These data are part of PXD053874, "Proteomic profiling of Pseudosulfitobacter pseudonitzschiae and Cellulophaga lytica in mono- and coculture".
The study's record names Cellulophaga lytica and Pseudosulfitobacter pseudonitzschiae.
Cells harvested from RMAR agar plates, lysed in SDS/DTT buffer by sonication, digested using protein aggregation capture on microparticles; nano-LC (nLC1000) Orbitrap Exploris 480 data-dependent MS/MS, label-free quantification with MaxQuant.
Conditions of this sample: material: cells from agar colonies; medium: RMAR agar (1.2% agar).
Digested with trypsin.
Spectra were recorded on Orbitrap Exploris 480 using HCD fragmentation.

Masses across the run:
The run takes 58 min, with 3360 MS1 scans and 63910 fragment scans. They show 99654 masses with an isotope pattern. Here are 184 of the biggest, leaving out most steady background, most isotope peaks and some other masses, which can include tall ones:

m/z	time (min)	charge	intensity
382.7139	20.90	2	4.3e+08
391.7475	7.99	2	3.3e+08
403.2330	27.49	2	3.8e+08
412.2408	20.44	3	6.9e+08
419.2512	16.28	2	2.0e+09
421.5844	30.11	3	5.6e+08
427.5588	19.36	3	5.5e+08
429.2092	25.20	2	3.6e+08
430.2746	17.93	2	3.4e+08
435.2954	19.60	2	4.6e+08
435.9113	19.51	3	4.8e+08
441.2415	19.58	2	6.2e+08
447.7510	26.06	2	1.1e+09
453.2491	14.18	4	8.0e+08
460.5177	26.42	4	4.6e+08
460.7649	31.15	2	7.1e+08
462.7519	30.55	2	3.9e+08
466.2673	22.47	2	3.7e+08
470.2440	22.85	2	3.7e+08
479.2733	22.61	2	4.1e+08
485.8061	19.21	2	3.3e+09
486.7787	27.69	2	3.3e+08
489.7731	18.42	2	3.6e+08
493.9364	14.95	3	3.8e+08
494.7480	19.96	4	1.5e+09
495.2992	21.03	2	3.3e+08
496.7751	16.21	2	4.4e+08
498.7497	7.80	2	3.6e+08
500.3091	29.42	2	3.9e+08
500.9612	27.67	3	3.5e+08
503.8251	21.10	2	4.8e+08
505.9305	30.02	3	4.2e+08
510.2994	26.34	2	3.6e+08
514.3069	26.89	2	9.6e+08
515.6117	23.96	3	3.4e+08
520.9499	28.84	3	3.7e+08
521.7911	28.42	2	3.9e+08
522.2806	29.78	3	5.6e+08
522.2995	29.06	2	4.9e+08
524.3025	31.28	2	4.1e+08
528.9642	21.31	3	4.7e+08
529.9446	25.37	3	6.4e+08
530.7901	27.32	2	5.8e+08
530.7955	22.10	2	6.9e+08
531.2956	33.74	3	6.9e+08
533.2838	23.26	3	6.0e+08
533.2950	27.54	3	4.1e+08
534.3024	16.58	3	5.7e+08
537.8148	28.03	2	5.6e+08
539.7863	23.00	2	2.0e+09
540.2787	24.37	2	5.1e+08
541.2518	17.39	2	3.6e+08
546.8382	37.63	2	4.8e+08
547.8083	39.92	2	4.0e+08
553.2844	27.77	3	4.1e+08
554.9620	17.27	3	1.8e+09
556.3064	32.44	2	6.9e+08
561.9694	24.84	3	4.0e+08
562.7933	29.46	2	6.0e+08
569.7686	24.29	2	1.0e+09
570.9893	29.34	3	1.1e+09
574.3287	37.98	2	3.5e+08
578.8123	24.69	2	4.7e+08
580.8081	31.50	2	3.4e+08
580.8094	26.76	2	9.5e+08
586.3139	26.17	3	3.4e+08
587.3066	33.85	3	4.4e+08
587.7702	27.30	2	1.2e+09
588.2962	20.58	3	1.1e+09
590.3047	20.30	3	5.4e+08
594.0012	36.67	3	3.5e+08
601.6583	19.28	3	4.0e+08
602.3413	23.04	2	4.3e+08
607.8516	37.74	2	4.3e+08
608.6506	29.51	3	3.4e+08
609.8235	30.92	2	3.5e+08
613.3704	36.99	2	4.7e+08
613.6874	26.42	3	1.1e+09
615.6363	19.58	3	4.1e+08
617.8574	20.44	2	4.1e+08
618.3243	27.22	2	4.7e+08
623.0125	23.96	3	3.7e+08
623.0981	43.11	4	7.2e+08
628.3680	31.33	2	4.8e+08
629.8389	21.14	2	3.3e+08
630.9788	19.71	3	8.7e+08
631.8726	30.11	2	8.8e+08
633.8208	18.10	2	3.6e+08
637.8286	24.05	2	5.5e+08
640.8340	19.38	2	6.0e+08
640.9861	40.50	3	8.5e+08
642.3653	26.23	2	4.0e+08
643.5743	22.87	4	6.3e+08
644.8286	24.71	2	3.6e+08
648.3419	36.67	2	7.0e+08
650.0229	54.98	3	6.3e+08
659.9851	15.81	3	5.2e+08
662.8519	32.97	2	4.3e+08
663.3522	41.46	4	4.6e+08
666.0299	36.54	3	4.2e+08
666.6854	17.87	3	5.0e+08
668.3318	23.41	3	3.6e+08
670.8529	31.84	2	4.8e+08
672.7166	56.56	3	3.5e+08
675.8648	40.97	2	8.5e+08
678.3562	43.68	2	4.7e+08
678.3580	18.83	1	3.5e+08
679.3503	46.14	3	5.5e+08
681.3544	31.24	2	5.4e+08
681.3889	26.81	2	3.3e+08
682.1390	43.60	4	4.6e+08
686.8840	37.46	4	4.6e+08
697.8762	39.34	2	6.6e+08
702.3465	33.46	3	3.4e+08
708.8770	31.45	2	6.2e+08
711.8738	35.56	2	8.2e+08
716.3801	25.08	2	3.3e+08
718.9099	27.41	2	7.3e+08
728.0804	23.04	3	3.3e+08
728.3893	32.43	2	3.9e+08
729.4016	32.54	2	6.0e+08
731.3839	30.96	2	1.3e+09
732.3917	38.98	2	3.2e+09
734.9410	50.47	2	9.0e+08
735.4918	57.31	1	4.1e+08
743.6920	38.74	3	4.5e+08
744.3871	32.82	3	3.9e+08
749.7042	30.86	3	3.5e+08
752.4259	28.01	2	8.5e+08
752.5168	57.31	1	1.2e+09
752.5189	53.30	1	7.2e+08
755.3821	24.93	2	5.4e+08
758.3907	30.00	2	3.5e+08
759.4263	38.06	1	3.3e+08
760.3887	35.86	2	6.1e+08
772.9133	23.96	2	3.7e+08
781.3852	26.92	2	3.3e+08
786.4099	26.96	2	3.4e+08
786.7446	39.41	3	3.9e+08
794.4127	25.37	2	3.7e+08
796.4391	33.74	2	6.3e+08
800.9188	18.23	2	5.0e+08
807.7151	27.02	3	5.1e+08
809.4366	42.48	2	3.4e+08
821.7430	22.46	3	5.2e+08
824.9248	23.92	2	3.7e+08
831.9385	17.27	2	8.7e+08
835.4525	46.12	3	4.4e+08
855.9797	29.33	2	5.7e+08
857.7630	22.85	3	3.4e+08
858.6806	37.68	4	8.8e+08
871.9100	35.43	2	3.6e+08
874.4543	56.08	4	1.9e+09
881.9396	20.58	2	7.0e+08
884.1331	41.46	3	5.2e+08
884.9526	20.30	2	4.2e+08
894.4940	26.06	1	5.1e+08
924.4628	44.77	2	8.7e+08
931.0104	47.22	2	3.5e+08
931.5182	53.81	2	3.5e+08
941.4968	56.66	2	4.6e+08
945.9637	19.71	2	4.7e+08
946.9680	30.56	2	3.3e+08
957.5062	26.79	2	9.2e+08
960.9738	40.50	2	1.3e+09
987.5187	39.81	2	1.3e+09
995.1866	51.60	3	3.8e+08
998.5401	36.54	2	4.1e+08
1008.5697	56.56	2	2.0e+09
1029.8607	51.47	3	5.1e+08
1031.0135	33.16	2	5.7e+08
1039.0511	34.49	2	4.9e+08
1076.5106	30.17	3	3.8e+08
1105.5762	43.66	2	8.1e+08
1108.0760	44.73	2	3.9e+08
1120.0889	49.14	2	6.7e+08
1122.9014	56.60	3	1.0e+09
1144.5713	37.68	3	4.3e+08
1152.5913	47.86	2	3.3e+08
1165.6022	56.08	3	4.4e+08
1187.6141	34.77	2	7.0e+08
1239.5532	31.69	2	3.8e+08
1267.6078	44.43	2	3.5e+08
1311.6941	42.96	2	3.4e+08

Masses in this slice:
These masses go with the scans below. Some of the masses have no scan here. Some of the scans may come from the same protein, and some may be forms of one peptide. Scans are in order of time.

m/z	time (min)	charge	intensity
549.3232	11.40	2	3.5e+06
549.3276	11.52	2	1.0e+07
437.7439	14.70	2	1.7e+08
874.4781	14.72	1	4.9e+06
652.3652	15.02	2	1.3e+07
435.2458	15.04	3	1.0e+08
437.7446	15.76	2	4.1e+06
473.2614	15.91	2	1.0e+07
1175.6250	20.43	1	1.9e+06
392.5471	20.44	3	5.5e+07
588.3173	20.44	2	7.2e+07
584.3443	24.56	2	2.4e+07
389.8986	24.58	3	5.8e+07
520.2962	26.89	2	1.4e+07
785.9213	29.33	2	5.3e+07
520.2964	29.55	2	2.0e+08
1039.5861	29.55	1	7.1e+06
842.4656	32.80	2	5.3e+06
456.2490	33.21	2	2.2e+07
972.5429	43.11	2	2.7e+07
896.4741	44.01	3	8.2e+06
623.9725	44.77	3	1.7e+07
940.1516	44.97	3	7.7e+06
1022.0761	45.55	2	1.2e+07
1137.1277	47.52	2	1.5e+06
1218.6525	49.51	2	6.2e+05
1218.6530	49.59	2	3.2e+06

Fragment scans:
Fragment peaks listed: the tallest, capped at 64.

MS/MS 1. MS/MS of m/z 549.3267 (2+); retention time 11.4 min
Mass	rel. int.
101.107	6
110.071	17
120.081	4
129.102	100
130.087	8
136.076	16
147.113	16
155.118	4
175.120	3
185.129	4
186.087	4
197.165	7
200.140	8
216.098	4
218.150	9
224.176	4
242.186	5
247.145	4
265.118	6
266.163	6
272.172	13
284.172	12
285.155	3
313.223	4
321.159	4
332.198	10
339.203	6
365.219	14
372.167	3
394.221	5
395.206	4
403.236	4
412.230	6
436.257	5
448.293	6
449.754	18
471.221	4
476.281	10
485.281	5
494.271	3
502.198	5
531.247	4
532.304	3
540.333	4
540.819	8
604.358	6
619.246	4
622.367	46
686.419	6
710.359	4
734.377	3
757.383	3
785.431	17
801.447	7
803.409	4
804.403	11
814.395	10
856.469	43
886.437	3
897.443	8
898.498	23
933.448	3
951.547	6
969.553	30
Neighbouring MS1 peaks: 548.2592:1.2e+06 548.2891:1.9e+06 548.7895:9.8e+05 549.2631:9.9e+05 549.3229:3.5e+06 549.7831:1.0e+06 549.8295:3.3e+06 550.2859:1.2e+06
Top candidate: KLAYPIQHK, 99%
Source protein: Small ribosomal subunit protein bS6 (rpsF, F0RHN7)
Identified fragments:
101.11: a1
110.07: imm. H
129.10: y1-H2O
130.09: y1-NH3
136.08: imm. Y
147.11: y1
185.13: internal LA
224.18: b2-H2O
242.19: b2
266.16: y2-H2O
284.17: y2
313.22: b3
339.20: internal PIQ
394.22: y3-H2O
395.21: y3-NH3
412.23: y3
448.29: a4
476.28: b4
485.28: y8²⁺
540.82: parent-NH3²⁺
622.37: y5
686.42: b6
785.43: y6
856.47: y7
951.55: b8
969.55: y8

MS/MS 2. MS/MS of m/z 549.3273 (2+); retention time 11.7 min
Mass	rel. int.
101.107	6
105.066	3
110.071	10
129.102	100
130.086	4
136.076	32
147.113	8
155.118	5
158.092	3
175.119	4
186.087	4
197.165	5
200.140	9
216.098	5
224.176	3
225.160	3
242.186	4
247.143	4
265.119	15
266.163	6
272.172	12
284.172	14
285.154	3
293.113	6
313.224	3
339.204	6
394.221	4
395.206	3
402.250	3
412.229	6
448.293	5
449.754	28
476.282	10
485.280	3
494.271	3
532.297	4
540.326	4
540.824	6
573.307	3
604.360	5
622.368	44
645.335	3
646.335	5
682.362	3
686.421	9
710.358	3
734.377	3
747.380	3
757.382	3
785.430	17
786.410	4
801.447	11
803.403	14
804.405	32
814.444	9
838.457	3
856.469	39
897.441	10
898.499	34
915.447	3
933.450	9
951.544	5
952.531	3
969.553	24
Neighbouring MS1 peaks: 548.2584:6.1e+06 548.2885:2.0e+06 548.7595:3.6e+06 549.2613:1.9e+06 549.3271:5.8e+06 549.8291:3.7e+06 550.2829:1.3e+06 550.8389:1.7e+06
Same precursor as scan 1 and at about the same time. Recurring here: that scan's y1, y2, y3, y5, y6, y7, y8 and y8²⁺.
Top candidate: KLAYPIQHK, 99%
Source protein: Small ribosomal subunit protein bS6 (rpsF, F0RHN7)
Identified fragments:
101.11: a1
110.07: imm. H
129.10: y1-H2O
130.09: y1-NH3
136.08: imm. Y
147.11: y1
224.18: b2-H2O
225.16: b2-NH3
242.19: b2
266.16: y2-H2O
284.17: y2
313.22: b3
339.20: internal PIQ
394.22: y3-H2O
395.21: y3-NH3
412.23: y3
448.29: a4
476.28: b4
485.28: y8²⁺
540.33: parent-H2O²⁺
622.37: y5
686.42: b6
785.43: y6
856.47: y7
951.54: b8
952.53: y8-NH3
969.55: y8

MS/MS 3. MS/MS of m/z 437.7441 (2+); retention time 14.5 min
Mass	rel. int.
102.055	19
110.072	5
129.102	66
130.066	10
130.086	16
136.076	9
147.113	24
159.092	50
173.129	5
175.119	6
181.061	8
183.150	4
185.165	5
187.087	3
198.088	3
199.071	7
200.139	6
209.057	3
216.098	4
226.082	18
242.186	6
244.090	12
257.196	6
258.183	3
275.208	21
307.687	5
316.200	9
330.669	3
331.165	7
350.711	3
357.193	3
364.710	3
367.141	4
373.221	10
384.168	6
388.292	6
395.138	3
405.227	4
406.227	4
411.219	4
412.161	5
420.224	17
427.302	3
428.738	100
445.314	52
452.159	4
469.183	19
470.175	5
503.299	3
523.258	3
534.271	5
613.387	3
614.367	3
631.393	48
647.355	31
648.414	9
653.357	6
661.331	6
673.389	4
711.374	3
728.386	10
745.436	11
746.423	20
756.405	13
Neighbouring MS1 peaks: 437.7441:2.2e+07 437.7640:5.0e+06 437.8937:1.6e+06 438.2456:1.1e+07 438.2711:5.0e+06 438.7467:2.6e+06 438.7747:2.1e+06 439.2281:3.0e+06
Top candidate: ENWGLKK, 99%
Source protein: Small ribosomal subunit protein bS6 (rpsF, F0RHN7)
Identified fragments:
102.06: a1
129.10: y1-H2O
130.09: y1-NH3
147.11: y1
159.09: imm. W
216.10: a2
226.08: b2-H2O
242.19: internal LK
244.09: b2
257.20: y2-H2O
258.18: y2-NH3
275.21: y2
307.69: y5-NH3²⁺
316.20: y5²⁺
357.19: internal WGL
364.71: y6-NH3²⁺
373.22: y6²⁺
388.29: y3
412.16: b3-H2O
427.30: y4-H2O
428.74: parent-H2O²⁺
445.31: y4
469.18: b4-H2O
614.37: y5-NH3
631.39: y5
745.44: y6

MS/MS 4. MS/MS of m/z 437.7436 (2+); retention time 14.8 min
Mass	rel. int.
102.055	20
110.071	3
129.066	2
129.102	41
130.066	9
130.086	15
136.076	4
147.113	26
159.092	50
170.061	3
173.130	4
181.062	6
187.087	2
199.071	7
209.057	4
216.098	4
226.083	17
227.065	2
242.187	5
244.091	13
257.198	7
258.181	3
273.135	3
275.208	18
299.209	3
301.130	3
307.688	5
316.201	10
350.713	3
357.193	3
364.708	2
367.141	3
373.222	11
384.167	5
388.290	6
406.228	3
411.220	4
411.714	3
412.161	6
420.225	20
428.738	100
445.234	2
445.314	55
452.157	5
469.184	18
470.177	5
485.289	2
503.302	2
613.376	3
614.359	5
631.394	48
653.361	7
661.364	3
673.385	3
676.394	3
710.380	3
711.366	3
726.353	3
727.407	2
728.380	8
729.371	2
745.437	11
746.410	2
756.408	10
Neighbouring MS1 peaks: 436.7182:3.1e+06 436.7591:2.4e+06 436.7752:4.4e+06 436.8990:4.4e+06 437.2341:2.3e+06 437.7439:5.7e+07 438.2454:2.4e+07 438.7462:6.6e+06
The same precursor as scan 3 and at about the same time. The peaks in common include that scan's y1, y2, y3, y4, y5, y5²⁺, y6 and y6²⁺.
Top candidate: ENWGLKK, 99%
Source protein: Small ribosomal subunit protein bS6 (rpsF, F0RHN7)
Identified fragments:
102.06: a1
129.10: y1-H2O
130.09: y1-NH3
147.11: y1
159.09: imm. W
216.10: a2
226.08: b2-H2O
227.07: b2-NH3
242.19: internal LK
244.09: b2
257.20: y2-H2O
258.18: y2-NH3
273.14: internal NW-CO
275.21: y2
299.21: internal GLK
301.13: internal NW
307.69: y5-NH3²⁺
316.20: y5²⁺
357.19: internal WGL
364.71: y6-NH3²⁺
373.22: y6²⁺
388.29: y3
412.16: b3-H2O
428.74: parent-H2O²⁺
445.31: y4
469.18: b4-H2O
485.29: internal WGLK
631.39: y5
728.38: b6
745.44: y6

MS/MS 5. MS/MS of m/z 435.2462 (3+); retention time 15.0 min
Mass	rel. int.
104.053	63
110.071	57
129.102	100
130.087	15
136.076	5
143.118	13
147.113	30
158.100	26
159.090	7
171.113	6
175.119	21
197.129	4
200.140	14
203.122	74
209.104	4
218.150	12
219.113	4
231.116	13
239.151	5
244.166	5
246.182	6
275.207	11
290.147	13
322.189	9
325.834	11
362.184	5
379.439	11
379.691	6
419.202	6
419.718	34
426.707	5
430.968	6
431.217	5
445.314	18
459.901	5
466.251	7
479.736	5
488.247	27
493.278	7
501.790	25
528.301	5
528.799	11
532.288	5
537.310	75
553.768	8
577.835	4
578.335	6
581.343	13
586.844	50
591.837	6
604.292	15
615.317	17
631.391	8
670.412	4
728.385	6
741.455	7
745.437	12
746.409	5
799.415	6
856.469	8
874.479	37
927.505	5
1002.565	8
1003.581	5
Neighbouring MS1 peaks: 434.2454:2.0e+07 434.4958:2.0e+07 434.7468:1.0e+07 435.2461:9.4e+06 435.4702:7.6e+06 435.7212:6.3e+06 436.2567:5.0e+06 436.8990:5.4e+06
Relative to scan 3, this peptide measures about 429.24 Da heavier. Recurring here: scan 3's y1, y2, y4, y5 and y6.
Top candidate: MVAKENWGLKK, 99%
Source protein: Small ribosomal subunit protein bS6 (rpsF, F0RHN7)
Identified fragments:
104.05: imm. M
129.10: y1-H2O
130.09: y1-NH3
143.12: internal VA-CO
147.11: y1
159.09: imm. W
171.11: internal VA
200.14: internal AK
203.12: a2
231.12: b2
275.21: y2
445.31: y4
493.28: y8-NH3²⁺
501.79: y8²⁺
528.30: y9-H2O²⁺
528.80: y9-NH3²⁺
537.31: y9²⁺
577.84: y10-H2O²⁺
578.34: y10-NH3²⁺
586.84: y10²⁺
631.39: y5
745.44: y6
856.47: y7-H2O
874.48: y7
1002.57: y8

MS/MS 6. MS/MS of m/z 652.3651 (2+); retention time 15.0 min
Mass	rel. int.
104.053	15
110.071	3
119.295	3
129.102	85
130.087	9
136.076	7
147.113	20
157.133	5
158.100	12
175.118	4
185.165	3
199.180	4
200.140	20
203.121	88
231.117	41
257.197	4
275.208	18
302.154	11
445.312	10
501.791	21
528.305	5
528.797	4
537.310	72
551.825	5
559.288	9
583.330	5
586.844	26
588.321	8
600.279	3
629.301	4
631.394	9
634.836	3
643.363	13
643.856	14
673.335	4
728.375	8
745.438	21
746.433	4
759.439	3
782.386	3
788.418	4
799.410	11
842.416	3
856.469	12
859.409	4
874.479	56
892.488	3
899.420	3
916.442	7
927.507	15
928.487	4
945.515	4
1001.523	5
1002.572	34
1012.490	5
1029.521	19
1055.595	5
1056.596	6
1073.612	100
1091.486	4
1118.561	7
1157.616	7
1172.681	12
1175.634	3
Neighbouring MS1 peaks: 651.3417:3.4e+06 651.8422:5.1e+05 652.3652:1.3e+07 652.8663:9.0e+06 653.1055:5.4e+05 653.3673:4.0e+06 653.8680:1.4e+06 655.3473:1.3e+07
Same neutral mass as scan 5, at another charge and at about the same time. Shared peaks include that scan's y4, y5, y6, y7, y8, y8²⁺, y9²⁺ and y10²⁺.
Top candidate: MVAKENWGLKK, 99%
Source protein: Small ribosomal subunit protein bS6 (rpsF, F0RHN7)
Identified fragments:
104.05: imm. M
129.10: y1-H2O
130.09: y1-NH3
147.11: y1
200.14: internal AK
203.12: a2
231.12: b2
257.20: y2-H2O
275.21: y2
302.15: b3
445.31: y4
501.79: y8²⁺
528.31: y9-H2O²⁺
528.80: y9-NH3²⁺
537.31: y9²⁺
559.29: b5
586.84: y10²⁺
631.39: y5
643.36: parent-H2O²⁺
643.86: parent-NH3²⁺
673.34: b6
745.44: y6
856.47: y7-H2O
859.41: b7
874.48: y7
916.44: b8
1001.52: a9
1002.57: y8
1012.49: b9-NH3
1029.52: b9
1055.60: y9-H2O
1056.60: y9-H2O+i
1073.61: y9
1157.62: b10
1172.68: y10

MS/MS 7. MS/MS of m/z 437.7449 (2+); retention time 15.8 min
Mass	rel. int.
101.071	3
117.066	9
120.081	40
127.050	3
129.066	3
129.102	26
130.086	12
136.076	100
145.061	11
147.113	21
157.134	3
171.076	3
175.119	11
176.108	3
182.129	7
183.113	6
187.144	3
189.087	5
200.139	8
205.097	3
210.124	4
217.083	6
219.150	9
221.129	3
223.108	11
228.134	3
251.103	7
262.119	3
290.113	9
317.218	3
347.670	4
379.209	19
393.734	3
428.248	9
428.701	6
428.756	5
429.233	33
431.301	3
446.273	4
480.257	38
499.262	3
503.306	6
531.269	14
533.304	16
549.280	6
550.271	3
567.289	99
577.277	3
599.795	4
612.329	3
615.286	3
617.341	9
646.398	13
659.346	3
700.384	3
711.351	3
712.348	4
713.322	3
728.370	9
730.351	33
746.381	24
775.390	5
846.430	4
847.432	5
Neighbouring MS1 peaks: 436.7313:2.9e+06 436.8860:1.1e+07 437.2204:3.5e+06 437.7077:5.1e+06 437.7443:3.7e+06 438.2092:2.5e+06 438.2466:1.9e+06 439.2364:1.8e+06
Top candidate: KENWGLK, 90%
Source protein: Small ribosomal subunit protein bS6 (rpsF, F0RHN7)
Identified fragments:
129.10: y1-H2O
130.09: y1-NH3
147.11: y1
317.22: y3
429.23: parent-NH3²⁺
615.29: b5
617.34: y5
711.35: b6-NH3
728.37: b6
746.38: y6

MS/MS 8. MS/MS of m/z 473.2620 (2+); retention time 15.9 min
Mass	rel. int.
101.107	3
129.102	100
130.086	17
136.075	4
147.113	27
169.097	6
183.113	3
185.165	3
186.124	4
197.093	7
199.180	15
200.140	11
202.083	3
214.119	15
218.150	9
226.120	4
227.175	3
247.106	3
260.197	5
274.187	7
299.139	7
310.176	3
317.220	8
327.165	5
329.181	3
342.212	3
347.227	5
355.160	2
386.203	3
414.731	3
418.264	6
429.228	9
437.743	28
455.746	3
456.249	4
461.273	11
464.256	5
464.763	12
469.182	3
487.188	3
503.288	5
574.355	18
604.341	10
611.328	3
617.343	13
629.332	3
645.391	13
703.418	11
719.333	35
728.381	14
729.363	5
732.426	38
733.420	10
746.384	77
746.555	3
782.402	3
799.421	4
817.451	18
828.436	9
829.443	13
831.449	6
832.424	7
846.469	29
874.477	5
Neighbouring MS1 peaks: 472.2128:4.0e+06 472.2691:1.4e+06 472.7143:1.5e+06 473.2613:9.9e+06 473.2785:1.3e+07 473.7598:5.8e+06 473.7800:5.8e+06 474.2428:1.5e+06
Relative to scan 7, this peptide measures about 71.03 Da heavier. Shared peaks include that scan's y1, y3, y5 and y6. Moved by the same mass: that scan's b6 to 799.42 (b7 here).
Top candidate: AKENWGLK, 99%
Source protein: Small ribosomal subunit protein bS6 (rpsF, F0RHN7)
Identified fragments:
101.11: imm. K
129.10: y1-H2O
130.09: y1-NH3
147.11: y1
183.11: b2-NH3
200.14: b2
260.20: y2
317.22: y3
329.18: b3
429.23: y7-NH3²⁺
437.74: y7²⁺
464.26: parent-H2O²⁺
617.34: y5
728.38: y6-H2O
729.36: y6-NH3
746.38: y6
799.42: b7
874.48: y7

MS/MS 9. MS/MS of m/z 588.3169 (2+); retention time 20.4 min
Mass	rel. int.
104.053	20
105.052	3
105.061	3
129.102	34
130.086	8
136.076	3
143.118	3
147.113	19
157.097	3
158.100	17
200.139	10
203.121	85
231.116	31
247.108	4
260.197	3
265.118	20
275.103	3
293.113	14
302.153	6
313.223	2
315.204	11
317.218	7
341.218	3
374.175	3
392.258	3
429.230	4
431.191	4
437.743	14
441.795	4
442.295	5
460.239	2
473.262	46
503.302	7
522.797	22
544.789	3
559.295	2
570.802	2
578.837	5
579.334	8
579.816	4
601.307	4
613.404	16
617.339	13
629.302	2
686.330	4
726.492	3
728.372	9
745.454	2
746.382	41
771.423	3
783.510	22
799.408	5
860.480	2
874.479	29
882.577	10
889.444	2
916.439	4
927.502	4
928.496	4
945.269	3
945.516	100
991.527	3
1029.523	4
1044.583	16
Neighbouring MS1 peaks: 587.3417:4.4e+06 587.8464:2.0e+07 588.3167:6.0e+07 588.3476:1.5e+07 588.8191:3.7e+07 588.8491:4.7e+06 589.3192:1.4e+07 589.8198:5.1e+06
Against scan 6, the neutral mass is about 128.10 Da lighter. Recurring here: scan 6's b2, b3, b5, b8, b9 and y1. Shifted by that mass: scan 6's y4 to 317.22 (y3 here), y5 to 503.30 (y4 here), y6 to 617.34 (y5 here), y7 to 746.38 (y6 here), y8 to 874.48 (y7 here).
Top candidate: MVAKENWGLK, 99%
Source protein: Small ribosomal subunit protein bS6 (rpsF, F0RHN7)
Identified fragments:
104.05: imm. M
129.10: y1-H2O
130.09: y1-NH3
147.11: y1
200.14: internal AK
203.12: a2
231.12: b2
260.20: y2
302.15: b3
317.22: y3
429.23: y7-NH3²⁺
437.74: y7²⁺
473.26: y8²⁺
503.30: y4
522.80: y9²⁺
559.30: b5
617.34: y5
728.37: y6-H2O
746.38: y6
874.48: y7
916.44: b8
927.50: y8-H2O
928.50: y8-NH3
945.52: y8
1029.52: b9
1044.58: y9

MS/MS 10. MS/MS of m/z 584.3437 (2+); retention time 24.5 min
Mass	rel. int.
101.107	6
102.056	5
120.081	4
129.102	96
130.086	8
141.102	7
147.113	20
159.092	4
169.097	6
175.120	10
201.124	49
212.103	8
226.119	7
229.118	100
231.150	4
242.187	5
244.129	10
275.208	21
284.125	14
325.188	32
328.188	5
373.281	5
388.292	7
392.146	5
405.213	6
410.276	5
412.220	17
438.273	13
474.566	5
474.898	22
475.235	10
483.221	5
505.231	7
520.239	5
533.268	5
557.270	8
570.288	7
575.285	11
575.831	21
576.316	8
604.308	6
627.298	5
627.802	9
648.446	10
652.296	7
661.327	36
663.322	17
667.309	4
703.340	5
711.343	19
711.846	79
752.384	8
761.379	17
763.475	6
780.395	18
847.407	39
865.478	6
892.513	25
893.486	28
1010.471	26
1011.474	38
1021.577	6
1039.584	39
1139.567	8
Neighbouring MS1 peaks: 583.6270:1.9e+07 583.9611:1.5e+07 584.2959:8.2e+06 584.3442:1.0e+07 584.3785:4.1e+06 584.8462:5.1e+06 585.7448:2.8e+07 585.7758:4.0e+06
Top candidate: KFEDFLIKK, 99%
Source protein: Small ribosomal subunit protein bS6 (rpsF, F0RHN7)
Identified fragments:
101.11: a1
102.06: imm. E
120.08: imm. F
129.10: y1-H2O
130.09: y1-NH3
147.11: y1
275.21: y2
388.29: y3
392.15: internal FED
405.21: b3
505.23: internal EDFL
520.24: b4
575.83: parent-NH3²⁺
648.45: y5
667.31: b5
763.48: y6
780.40: b6
865.48: a7
892.51: y7
893.49: b7
1021.58: b8
1039.58: y8
Probably mixed in: VEVPADKYWGAQTER, 3+, precursor 583.63. Ions: y1 175.12, b2 229.12, b3 328.19, y4 533.27, y5 604.31, y6 661.33, y7 847.41, y8 1010.47

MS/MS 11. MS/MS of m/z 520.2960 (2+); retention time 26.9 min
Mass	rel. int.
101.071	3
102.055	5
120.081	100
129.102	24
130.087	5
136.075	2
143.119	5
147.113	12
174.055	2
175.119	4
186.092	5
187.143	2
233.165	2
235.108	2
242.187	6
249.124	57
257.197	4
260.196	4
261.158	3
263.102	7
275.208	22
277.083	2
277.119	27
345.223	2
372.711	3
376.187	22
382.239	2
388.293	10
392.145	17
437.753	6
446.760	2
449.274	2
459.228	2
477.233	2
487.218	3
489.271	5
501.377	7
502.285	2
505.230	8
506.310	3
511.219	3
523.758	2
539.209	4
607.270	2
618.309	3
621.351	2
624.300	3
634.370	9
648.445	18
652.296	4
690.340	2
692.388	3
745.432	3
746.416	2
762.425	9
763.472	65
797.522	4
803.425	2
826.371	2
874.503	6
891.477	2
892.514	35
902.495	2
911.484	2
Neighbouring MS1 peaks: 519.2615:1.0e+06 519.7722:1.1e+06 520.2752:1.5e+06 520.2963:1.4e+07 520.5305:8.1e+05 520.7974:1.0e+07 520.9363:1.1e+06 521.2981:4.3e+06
Against scan 10, the neutral mass is about 128.10 Da lighter. Shared peaks include scan 10's y1, y2, y3, y5, y6 and y7. Moved by the same mass: scan 10's b3 to 277.12 (b2 here), b4 to 392.15 (b3 here), b5 to 539.21 (b4 here), b6 to 652.30 (b5 here).
Top candidate: FEDFLIKK, 99%
Source protein: Small ribosomal subunit protein bS6 (rpsF, F0RHN7)
Identified fragments:
102.06: imm. E
120.08: imm. F
129.10: y1-H2O
130.09: y1-NH3
147.11: y1
233.17: internal FL-CO
235.11: internal DF-CO
242.19: internal IK
249.12: a2
257.20: y2-H2O
261.16: internal FL
263.10: internal DF
275.21: y2
277.12: b2
376.19: internal DFL
382.24: y6²⁺
388.29: y3
392.15: b3
437.75: y7-H2O²⁺
446.76: y7²⁺
489.27: internal DFLI
501.38: y4
505.23: internal EDFL
511.22: a4
539.21: b4
624.30: a5
648.45: y5
652.30: b5
763.47: y6
874.50: y7-H2O
892.51: y7

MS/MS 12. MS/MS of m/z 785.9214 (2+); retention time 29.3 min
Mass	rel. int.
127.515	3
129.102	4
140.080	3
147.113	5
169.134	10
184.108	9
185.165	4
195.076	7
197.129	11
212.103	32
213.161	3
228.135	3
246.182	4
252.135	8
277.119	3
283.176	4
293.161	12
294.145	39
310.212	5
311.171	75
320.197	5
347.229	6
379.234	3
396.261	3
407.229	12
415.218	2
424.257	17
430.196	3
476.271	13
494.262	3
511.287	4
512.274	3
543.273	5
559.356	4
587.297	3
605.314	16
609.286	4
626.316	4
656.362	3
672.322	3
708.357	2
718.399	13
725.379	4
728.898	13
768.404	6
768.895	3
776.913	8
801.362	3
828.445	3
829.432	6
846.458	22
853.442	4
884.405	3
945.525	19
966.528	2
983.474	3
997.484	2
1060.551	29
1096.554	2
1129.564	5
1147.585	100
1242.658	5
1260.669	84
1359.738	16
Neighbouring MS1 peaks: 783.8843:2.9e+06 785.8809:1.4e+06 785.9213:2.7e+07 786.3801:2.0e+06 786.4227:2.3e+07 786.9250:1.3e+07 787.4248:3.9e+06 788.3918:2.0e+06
Top candidate: NPVLSDVQIEETVK, 99%
Source protein: Small ribosomal subunit protein bS6 (rpsF, F0RHN7)
Identified fragments:
129.10: y1-H2O
147.11: y1
169.13: internal PV-CO
184.11: a2
185.17: internal VL-CO
195.08: b2-NH3
197.13: internal PV
212.10: b2
213.16: internal VL
228.14: internal VQ
246.18: y2
283.18: a3
293.16: b3-H2O
294.15: b3-NH3
310.21: internal PVL
311.17: b3
347.23: y3
396.26: a4
407.23: b4-NH3
415.22: y7-NH3²⁺
424.26: b4
430.20: internal SDVQ
476.27: y4
494.26: b5-NH3
511.29: b5
512.27: internal PVLSD
605.31: y5
609.29: b6-NH3
626.32: b6
708.36: b7-NH3
718.40: y6
725.38: b7
728.90: y13²⁺
776.91: parent-H2O²⁺
828.45: y7-H2O
829.43: y7-NH3
846.46: y7
853.44: b8
945.53: y8
966.53: b9
1060.55: y9
1129.56: y10-H2O
1147.59: y10
1242.66: y11-H2O
1260.67: y11
1359.74: y12

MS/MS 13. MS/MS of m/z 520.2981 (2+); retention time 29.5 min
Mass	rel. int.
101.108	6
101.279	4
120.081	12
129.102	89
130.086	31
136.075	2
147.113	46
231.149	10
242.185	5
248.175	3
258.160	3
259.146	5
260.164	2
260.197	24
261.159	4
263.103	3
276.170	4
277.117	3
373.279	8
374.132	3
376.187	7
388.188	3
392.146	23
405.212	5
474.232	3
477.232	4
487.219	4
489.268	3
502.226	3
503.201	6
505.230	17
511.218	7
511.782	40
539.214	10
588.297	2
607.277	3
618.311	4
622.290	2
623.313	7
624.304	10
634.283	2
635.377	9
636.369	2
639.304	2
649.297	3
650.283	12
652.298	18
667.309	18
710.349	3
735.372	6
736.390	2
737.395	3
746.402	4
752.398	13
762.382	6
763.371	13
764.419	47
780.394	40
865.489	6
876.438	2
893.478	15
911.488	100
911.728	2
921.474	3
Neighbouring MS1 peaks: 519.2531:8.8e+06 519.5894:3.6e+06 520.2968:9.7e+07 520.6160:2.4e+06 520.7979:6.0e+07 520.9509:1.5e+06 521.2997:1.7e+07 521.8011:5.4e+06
Compared with scan 10, this peptide measures about 128.09 Da lighter. Shared peaks include scan 10's b3, b5, b6, b7 and y1. Moved by the same mass: that scan's y3 to 260.20 (y2 here), y6 to 635.38 (y5 here), y7 to 764.42 (y6 here), y8 to 911.49 (y7 here).
Top candidate: KFEDFLIK, 99%
Source protein: Small ribosomal subunit protein bS6 (rpsF, F0RHN7)
Identified fragments:
101.11: a1
120.08: imm. F
129.10: y1-H2O
130.09: y1-NH3
147.11: y1
242.19: y2-H2O
248.18: a2
258.16: b2-H2O
259.15: b2-NH3
260.20: y2
261.16: internal FL
263.10: internal DF
276.17: b2
277.12: internal FE
373.28: y3
374.13: internal FED-H2O
376.19: internal DFL
388.19: b3-NH3
392.15: internal FED
405.21: b3
489.27: internal DFLI
502.23: b4-H2O
505.23: internal EDFL
511.78: parent-NH3²⁺
539.21: internal FEDF
635.38: y5
649.30: b5-H2O
650.28: b5-NH3
667.31: b5
746.40: y6-H2O
752.40: a6
762.38: b6-H2O
763.37: b6-NH3
764.42: y6
780.39: b6
893.48: b7
911.49: y7

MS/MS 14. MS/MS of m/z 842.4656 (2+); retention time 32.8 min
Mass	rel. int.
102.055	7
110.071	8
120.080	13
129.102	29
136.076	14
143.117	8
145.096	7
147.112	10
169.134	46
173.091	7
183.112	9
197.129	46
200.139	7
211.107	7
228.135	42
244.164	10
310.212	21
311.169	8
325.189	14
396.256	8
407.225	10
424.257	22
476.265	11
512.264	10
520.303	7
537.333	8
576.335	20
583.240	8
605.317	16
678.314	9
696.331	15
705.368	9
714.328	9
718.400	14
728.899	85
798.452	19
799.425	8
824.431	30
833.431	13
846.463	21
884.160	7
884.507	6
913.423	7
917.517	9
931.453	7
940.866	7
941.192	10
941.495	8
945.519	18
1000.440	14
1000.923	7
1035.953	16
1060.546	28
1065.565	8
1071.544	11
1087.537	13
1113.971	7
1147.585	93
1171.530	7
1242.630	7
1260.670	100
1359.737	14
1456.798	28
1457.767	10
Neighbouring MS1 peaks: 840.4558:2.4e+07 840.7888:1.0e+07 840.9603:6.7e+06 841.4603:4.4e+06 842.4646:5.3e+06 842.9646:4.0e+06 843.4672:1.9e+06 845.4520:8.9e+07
Compared with scan 12, the neutral mass is about 113.09 Da heavier. Shared peaks include scan 12's y6, y7, y8, y9, y10, y11, y12 and y13²⁺. Shifted by that mass: that scan's b2 to 325.19 (b3 here), b3 to 424.26 (b4 here), b4 to 537.33 (b5 here).
Top candidate: LNPVLSDVQIEETVK, 99%
Source protein: Small ribosomal subunit protein bS6 (rpsF, F0RHN7)
Identified fragments:
102.06: imm. E
129.10: y1-H2O
147.11: y1
169.13: internal PV-CO
197.13: internal PV
200.14: a2
211.11: b2-NH3
228.14: b2
310.21: internal PVL
325.19: b3
407.23: b4-NH3
424.26: b4
476.27: y4
520.30: b5-NH3
537.33: b5
605.32: y5
718.40: y6
728.90: y13²⁺
846.46: y7
945.52: y8
1060.55: y9
1147.59: y10
1260.67: y11
1359.74: y12
1456.80: y13

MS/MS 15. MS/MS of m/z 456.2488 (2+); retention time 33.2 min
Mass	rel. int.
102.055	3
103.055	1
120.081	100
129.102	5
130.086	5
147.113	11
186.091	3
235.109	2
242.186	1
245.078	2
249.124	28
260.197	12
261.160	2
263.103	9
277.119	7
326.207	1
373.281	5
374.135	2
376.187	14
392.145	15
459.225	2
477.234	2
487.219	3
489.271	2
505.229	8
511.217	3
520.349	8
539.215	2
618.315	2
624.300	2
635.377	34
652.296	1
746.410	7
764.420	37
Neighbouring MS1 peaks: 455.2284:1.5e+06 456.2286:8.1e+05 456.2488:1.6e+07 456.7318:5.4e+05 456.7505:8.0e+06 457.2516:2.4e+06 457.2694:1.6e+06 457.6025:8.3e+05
Compared with scan 11, this peptide measures about 128.09 Da lighter. Recurring here: that scan's b2, b3, b4, b5 and y1. Moved by the same mass: scan 11's y3 to 260.20 (y2 here), y4 to 373.28 (y3 here), y5 to 520.35 (y4 here), y6 to 635.38 (y5 here), y7 to 764.42 (y6 here).
Top candidate: FEDFLIK, 99%
Source protein: Small ribosomal subunit protein bS6 (rpsF, F0RHN7)
Identified fragments:
102.06: imm. E
120.08: imm. F
129.10: y1-H2O
130.09: y1-NH3
147.11: y1
235.11: internal DF-CO
242.19: y2-H2O
245.08: internal ED
249.12: a2
260.20: y2
261.16: internal FL
263.10: internal DF
277.12: b2
373.28: y3
374.14: b3-H2O
376.19: internal DFL
392.15: b3
489.27: internal DFLI
505.23: internal EDFL
511.22: a4
520.35: y4
539.22: b4
624.30: a5
635.38: y5
652.30: b5
746.41: y6-H2O
764.42: y6

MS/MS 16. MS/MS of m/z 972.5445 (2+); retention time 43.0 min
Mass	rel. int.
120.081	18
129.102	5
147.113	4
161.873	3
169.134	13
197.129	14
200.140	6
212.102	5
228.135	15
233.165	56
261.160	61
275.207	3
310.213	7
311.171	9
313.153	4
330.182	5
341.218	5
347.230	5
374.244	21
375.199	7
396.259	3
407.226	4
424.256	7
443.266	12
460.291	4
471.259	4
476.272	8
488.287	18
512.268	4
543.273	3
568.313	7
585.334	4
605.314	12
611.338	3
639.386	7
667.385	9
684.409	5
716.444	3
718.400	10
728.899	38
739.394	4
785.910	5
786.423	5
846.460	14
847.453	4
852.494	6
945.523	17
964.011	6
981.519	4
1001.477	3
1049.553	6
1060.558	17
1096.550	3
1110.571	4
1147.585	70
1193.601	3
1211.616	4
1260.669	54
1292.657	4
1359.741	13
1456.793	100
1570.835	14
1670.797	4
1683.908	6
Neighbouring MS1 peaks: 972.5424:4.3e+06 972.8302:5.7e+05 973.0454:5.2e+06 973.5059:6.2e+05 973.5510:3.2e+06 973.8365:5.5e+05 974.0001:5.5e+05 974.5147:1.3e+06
Against scan 14, this peptide measures about 260.16 Da heavier. Shared peaks include scan 14's y7, y8, y9, y10, y11, y12, y13 and y13²⁺. Moved by the same mass: scan 14's b2 to 488.29 (b4 here), b3 to 585.33 (b5 here), b4 to 684.41 (b6 here).
Top candidate: FILNPVLSDVQIEETVK, 99%
Source protein: Small ribosomal subunit protein bS6 (rpsF, F0RHN7)
Identified fragments:
120.08: imm. F
129.10: y1-H2O
147.11: y1
169.13: internal PV-CO
197.13: internal PV
200.14: internal LN-CO
212.10: internal NP
228.14: internal LN
233.17: a2
261.16: b2
310.21: internal PVL
311.17: internal NPV
341.22: internal ILN
347.23: y3
374.24: b3
424.26: internal LNPV
460.29: a4
471.26: b4-NH3
476.27: y4
488.29: b4
568.31: b5-NH3
585.33: b5
605.31: y5
611.34: internal PVLSDV
667.39: b6-NH3
684.41: b6
718.40: y6
728.90: y13²⁺
846.46: y7
945.52: y8
1060.56: y9
1147.59: y10
1260.67: y11
1359.74: y12
1456.79: y13
1570.84: y14
1683.91: y15

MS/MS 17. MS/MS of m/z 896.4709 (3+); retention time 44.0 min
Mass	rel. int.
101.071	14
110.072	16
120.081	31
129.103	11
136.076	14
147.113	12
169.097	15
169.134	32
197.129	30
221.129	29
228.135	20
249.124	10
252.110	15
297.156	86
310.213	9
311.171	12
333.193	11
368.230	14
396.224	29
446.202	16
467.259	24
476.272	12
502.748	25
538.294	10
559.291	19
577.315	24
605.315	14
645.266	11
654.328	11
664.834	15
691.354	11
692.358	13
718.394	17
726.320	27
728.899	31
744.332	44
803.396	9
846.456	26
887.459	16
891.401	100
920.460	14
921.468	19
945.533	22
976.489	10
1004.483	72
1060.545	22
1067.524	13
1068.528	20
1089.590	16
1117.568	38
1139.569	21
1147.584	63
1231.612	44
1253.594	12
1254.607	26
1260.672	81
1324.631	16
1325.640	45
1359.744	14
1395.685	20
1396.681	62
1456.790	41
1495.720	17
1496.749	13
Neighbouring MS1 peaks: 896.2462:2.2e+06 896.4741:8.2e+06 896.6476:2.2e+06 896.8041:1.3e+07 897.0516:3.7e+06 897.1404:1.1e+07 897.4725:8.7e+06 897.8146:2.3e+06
Against scan 16, the neutral mass is about 743.32 Da heavier. Recurring here: that scan's y7, y8, y9, y10, y11, y12, y13 and y13²⁺. Shifted by that mass: scan 16's b2 to 1004.48 (b8 here), b3 to 1117.57 (b9 here), b4 to 1231.61 (b10 here).
Top candidate: NHYETVFILNPVLSDVQIEETVK, 99%
Source protein: Small ribosomal subunit protein bS6 (rpsF, F0RHN7)
Identified fragments:
101.07: imm. Q
110.07: imm. H
120.08: imm. F
129.10: y1-H2O
136.08: imm. Y
147.11: y1
169.13: internal PV-CO
197.13: internal PV
228.14: internal LN
252.11: b2
310.21: internal PVL
311.17: internal NPV
446.20: b7²⁺
476.27: y4
502.75: b8²⁺
559.29: b9²⁺
605.32: y5
645.27: b5
664.83: b11²⁺
718.39: y6
726.32: b6-H2O
728.90: y13²⁺
744.33: b6
846.46: y7
891.40: b7
921.47: b16²⁺
945.53: y8
976.49: b17-H2O²⁺
1004.48: b8
1060.55: y9
1117.57: b9
1147.58: y10
1231.61: b10
1260.67: y11
1359.74: y12
1456.79: y13

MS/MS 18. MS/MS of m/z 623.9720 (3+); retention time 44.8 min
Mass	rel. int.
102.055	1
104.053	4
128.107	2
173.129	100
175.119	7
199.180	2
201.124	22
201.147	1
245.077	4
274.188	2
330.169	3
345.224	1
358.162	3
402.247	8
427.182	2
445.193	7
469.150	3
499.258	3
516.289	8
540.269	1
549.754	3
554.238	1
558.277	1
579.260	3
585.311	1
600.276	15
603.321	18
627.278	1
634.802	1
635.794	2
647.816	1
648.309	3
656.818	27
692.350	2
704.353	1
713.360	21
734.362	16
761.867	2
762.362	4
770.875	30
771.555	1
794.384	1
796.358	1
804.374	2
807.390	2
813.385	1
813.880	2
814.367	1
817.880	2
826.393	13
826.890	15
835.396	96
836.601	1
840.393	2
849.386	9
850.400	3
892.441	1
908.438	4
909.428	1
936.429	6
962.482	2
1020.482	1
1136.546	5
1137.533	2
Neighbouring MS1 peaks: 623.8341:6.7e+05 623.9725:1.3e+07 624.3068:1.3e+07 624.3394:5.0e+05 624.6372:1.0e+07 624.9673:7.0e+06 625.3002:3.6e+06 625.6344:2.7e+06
Top candidate: unassigned

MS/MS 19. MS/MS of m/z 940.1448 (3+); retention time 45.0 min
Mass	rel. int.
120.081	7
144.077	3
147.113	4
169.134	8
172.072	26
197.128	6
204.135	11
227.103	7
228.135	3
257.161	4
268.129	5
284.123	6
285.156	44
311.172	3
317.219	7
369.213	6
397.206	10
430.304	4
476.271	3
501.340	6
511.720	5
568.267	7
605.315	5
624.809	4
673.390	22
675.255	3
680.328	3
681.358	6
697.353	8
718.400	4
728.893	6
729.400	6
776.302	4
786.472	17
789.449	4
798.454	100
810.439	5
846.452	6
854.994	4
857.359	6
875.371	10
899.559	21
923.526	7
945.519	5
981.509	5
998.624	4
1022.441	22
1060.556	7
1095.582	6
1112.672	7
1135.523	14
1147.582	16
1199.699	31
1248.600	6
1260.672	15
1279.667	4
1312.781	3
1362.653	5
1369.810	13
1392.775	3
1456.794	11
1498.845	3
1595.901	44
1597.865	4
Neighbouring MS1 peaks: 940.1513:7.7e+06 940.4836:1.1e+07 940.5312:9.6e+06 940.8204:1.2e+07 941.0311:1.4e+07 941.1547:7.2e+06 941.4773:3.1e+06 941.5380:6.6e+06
Compared with scan 17, this peptide measures about 131.02 Da heavier. Recurring here: that scan's y6, y7, y8, y9, y10, y11, y13 and y13²⁺. Moved by the same mass, divided by the ion's charge: that scan's b5 to 776.30 (b6 here), b6 to 875.37 (b7 here), b7 to 1022.44 (b8 here), b7²⁺ to 511.72 (b8²⁺ here), b8 to 1135.52 (b9 here).
Top candidate: MNHYETVFILNPVLSDVQIEETVK, 90%
Source protein: Small ribosomal subunit protein bS6 (rpsF, F0RHN7)
Identified fragments:
120.08: imm. F
147.11: y1
311.17: internal NPV
476.27: y4
511.72: b8²⁺
568.27: b9²⁺
605.32: y5
624.81: b10²⁺
675.26: b5
718.40: y6
728.89: y13²⁺
729.40: y13²⁺+i
776.30: b6
846.45: y7
857.36: b7-H2O
875.37: b7
945.52: y8
1022.44: b8
1060.56: y9
1135.52: b9
1147.58: y10
1248.60: b10
1260.67: y11
1362.65: b11
1456.79: y13

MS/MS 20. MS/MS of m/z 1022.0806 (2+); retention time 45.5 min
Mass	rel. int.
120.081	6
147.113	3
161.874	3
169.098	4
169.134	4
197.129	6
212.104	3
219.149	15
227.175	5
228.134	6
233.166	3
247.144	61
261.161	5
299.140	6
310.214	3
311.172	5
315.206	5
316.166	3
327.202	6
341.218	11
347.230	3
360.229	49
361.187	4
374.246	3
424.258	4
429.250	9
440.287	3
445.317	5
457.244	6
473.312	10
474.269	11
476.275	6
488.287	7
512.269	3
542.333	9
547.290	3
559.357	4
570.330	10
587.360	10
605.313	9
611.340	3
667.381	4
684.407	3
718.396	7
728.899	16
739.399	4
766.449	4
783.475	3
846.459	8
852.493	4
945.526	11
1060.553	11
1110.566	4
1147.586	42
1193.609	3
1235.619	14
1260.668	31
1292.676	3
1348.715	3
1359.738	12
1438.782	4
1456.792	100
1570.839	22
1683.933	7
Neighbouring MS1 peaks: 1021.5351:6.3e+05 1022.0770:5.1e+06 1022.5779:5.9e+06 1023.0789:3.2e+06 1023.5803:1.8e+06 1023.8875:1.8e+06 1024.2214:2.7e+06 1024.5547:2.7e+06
Compared with scan 16, this peptide measures about 99.07 Da heavier. Shared peaks include scan 16's y9, y10, y11, y12, y13, y13²⁺, y14 and y15. Shifted by that mass: scan 16's b2 to 360.23 (b3 here), b3 to 473.31 (b4 here), b4 to 587.36 (b5 here), b5 to 684.41 (b6 here), b6 to 783.48 (b7 here).
Top candidate: VFILNPVLSDVQIEETVK, 90%
Source protein: Small ribosomal subunit protein bS6 (rpsF, F0RHN7)
Identified fragments:
120.08: imm. F
147.11: y1
169.13: internal PV-CO
197.13: internal PV
212.10: internal NP
219.15: a2
227.18: internal IL
228.13: internal LN
233.17: internal FI-CO
247.14: b2
261.16: internal FI
310.21: internal PVL
311.17: internal NPV
341.22: internal ILN
347.23: y3
360.23: b3
374.25: internal FIL
424.26: internal LNPV
445.32: a4
473.31: b4
476.28: y4
488.29: internal FILN
512.27: internal PVLSD
559.36: a5
570.33: b5-NH3
587.36: b5
605.31: y5
611.34: internal PVLSDV
667.38: b6-NH3
684.41: b6
718.40: y6
728.90: y13²⁺
766.45: b7-NH3
783.48: b7
846.46: y7
945.53: y8
1060.55: y9
1147.59: y10
1260.67: y11
1359.74: y12
1438.78: y13-H2O
1456.79: y13
1570.84: y14
1683.93: y15

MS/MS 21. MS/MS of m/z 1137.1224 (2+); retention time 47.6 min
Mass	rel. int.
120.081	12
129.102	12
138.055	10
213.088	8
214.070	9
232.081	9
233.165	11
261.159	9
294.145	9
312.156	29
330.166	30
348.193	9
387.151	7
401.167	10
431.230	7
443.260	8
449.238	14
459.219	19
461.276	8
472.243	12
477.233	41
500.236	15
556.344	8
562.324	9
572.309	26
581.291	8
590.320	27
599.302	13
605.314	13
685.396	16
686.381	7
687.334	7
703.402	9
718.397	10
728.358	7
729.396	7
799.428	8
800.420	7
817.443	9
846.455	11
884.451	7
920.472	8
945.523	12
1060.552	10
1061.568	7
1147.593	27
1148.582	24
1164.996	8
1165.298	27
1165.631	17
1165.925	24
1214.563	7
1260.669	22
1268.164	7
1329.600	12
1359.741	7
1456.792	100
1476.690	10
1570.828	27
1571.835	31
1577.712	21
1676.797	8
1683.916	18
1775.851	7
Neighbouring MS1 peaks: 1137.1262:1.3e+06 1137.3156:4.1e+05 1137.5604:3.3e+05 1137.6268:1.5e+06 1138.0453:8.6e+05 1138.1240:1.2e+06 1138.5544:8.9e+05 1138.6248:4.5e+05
Compared with scan 20, the neutral mass is about 230.08 Da heavier. The peaks in common include that scan's y8, y9, y10, y11, y12, y13, y14 and y15. Moved by the same mass: scan 20's b2 to 477.23 (b4 here), b3 to 590.32 (b5 here), b4 to 703.40 (b6 here), b5 to 817.44 (b7 here).
Top candidate: ETVFILNPVLSDVQIEETVK, 99%
Source protein: Small ribosomal subunit protein bS6 (rpsF, F0RHN7)
Identified fragments:
120.08: imm. F
129.10: y1-H2O
213.09: b2-H2O
233.17: internal FI-CO
261.16: internal FI
312.16: b3-H2O
330.17: b3
348.19: internal TVF
449.24: a4
459.22: b4-H2O
461.28: internal TVFI
477.23: b4
500.24: internal QIEE
562.32: a5
572.31: b5-H2O
590.32: b5
605.31: y5
685.40: b6-H2O
703.40: b6
718.40: y6
799.43: b7-H2O
800.42: b7-NH3
817.44: b7
846.46: y7
945.52: y8
1060.55: y9
1147.59: y10
1260.67: y11
1359.74: y12
1456.79: y13
1570.83: y14
1571.84: y14+i
1683.92: y15

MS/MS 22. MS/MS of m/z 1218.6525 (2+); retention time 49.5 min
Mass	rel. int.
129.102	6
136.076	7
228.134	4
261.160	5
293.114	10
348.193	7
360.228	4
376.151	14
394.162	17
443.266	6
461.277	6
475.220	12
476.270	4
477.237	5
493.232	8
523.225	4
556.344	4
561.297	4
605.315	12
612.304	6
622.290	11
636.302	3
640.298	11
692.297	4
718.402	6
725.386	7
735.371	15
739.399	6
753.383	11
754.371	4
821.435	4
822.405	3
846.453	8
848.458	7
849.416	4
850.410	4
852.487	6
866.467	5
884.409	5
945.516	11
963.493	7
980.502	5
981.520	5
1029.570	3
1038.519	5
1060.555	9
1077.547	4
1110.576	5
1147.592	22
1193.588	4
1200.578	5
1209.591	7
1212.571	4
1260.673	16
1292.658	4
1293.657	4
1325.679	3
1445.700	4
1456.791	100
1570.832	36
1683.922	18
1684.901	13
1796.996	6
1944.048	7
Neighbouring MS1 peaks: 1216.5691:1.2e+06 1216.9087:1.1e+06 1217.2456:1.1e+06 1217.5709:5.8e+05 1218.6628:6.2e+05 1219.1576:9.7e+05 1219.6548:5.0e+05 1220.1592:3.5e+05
Relative to scan 21, this peptide measures about 163.06 Da heavier. Recurring here: scan 21's y7, y8, y9, y10, y11, y13, y14 and y15. Shifted by that mass: scan 21's b3 to 493.23 (b4 here), b4 to 640.30 (b5 here), b5 to 753.38 (b6 here), b6 to 866.47 (b7 here), b7 to 980.50 (b8 here).
Top candidate: YETVFILNPVLSDVQIEETVK, 99%
Source protein: Small ribosomal subunit protein bS6 (rpsF, F0RHN7)
Identified fragments:
129.10: y1-H2O
136.08: imm. Y
228.13: internal LN
261.16: internal FI
293.11: b2
348.19: internal TVF
360.23: internal VFI
376.15: b3-H2O
394.16: b3
461.28: internal TVFI
475.22: b4-H2O
476.27: y4
477.24: internal ETVF
493.23: b4
605.32: y5
612.30: a5
622.29: b5-H2O
640.30: b5
718.40: y6
725.39: a6
735.37: b6-H2O
753.38: b6
846.45: y7
848.46: b7-H2O
866.47: b7
945.52: y8
963.49: b8-NH3
980.50: b8
1060.56: y9
1077.55: b9
1147.59: y10
1260.67: y11
1456.79: y13
1570.83: y14
1683.92: y15
1797.00: y16
1944.05: y17

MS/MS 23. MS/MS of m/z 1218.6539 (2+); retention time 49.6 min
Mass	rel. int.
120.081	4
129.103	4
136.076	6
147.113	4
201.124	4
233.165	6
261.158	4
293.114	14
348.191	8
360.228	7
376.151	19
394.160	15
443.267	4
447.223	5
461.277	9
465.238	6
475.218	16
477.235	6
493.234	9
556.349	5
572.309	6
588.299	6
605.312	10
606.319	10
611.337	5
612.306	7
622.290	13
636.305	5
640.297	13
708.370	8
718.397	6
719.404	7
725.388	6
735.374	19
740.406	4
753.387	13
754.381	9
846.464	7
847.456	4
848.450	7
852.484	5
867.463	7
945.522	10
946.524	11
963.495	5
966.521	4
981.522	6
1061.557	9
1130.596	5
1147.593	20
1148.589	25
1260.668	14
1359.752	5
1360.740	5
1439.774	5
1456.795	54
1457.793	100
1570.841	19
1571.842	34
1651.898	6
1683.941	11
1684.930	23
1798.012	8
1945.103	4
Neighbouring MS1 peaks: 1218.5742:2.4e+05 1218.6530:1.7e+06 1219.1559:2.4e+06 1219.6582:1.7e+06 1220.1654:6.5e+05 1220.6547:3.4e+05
The same precursor as scan 22 and at about the same time. The peaks in common include scan 22's y6, y7, y8, y10, y11, y13, y14 and y15.
Top candidate: YETVFILNPVLSDVQIEETVK, 99%
Source protein: Small ribosomal subunit protein bS6 (rpsF, F0RHN7)
Identified fragments:
120.08: imm. F
129.10: y1-H2O
136.08: imm. Y
147.11: y1
201.12: internal TV
233.17: internal FI-CO
261.16: internal FI
293.11: b2
348.19: internal TVF
360.23: internal VFI
376.15: b3-H2O
394.16: b3
461.28: internal TVFI
465.24: a4
475.22: b4-H2O
477.24: internal ETVF
493.23: b4
588.30: y5-NH3
605.31: y5
612.31: a5
622.29: b5-H2O
640.30: b5
718.40: y6
725.39: a6
735.37: b6-H2O
753.39: b6
846.46: y7
848.45: b7-H2O
945.52: y8
946.52: y8+i
963.50: b8-NH3
1147.59: y10
1148.59: y10+i
1260.67: y11
1359.75: y12
1439.77: y13-NH3
1456.80: y13
1570.84: y14
1571.84: y14+i
1683.94: y15

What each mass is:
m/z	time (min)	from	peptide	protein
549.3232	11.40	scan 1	KLAYPIQHK	rpsF
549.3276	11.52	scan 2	KLAYPIQHK	rpsF
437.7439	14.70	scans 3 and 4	ENWGLKK	rpsF
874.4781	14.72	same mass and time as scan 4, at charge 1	ENWGLKK	rpsF
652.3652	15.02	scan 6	MVAKENWGLKK	rpsF
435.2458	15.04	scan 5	MVAKENWGLKK	rpsF
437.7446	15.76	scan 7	KENWGLK	rpsF
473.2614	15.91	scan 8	AKENWGLK	rpsF
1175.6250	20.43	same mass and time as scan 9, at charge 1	MVAKENWGLK	rpsF
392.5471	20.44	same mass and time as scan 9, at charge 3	MVAKENWGLK	rpsF
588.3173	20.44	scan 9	MVAKENWGLK	rpsF
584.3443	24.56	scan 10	KFEDFLIKK	rpsF
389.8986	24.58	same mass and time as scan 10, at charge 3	KFEDFLIKK	rpsF
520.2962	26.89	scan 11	FEDFLIKK	rpsF
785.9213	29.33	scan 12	NPVLSDVQIEETVK	rpsF
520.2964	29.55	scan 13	KFEDFLIK	rpsF
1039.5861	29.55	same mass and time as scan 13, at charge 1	KFEDFLIK	rpsF
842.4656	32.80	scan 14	LNPVLSDVQIEETVK	rpsF
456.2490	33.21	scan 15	FEDFLIK	rpsF
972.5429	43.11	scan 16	FILNPVLSDVQIEETVK	rpsF
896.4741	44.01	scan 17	NHYETVFILNPVLSDVQIEETVK	rpsF
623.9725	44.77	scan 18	unlabelled	-
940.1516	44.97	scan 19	MNHYETVFILNPVLSDVQIEETVK	rpsF
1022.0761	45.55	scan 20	VFILNPVLSDVQIEETVK	rpsF
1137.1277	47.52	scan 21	ETVFILNPVLSDVQIEETVK	rpsF
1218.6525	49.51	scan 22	YETVFILNPVLSDVQIEETVK	rpsF
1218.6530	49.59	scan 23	YETVFILNPVLSDVQIEETVK	rpsF

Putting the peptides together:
- Scans 1, 2, 3, 4, 5, 6, 7, 8, 9, 10, 11, 12, 13, 14, 15, 16, 17, 19, 20, 21, 22 and 23: 18 peptides of Small ribosomal subunit protein bS6 (rpsF, F0RHN7). These scans cover residues 1-33 and 37-55 of its 112 residues.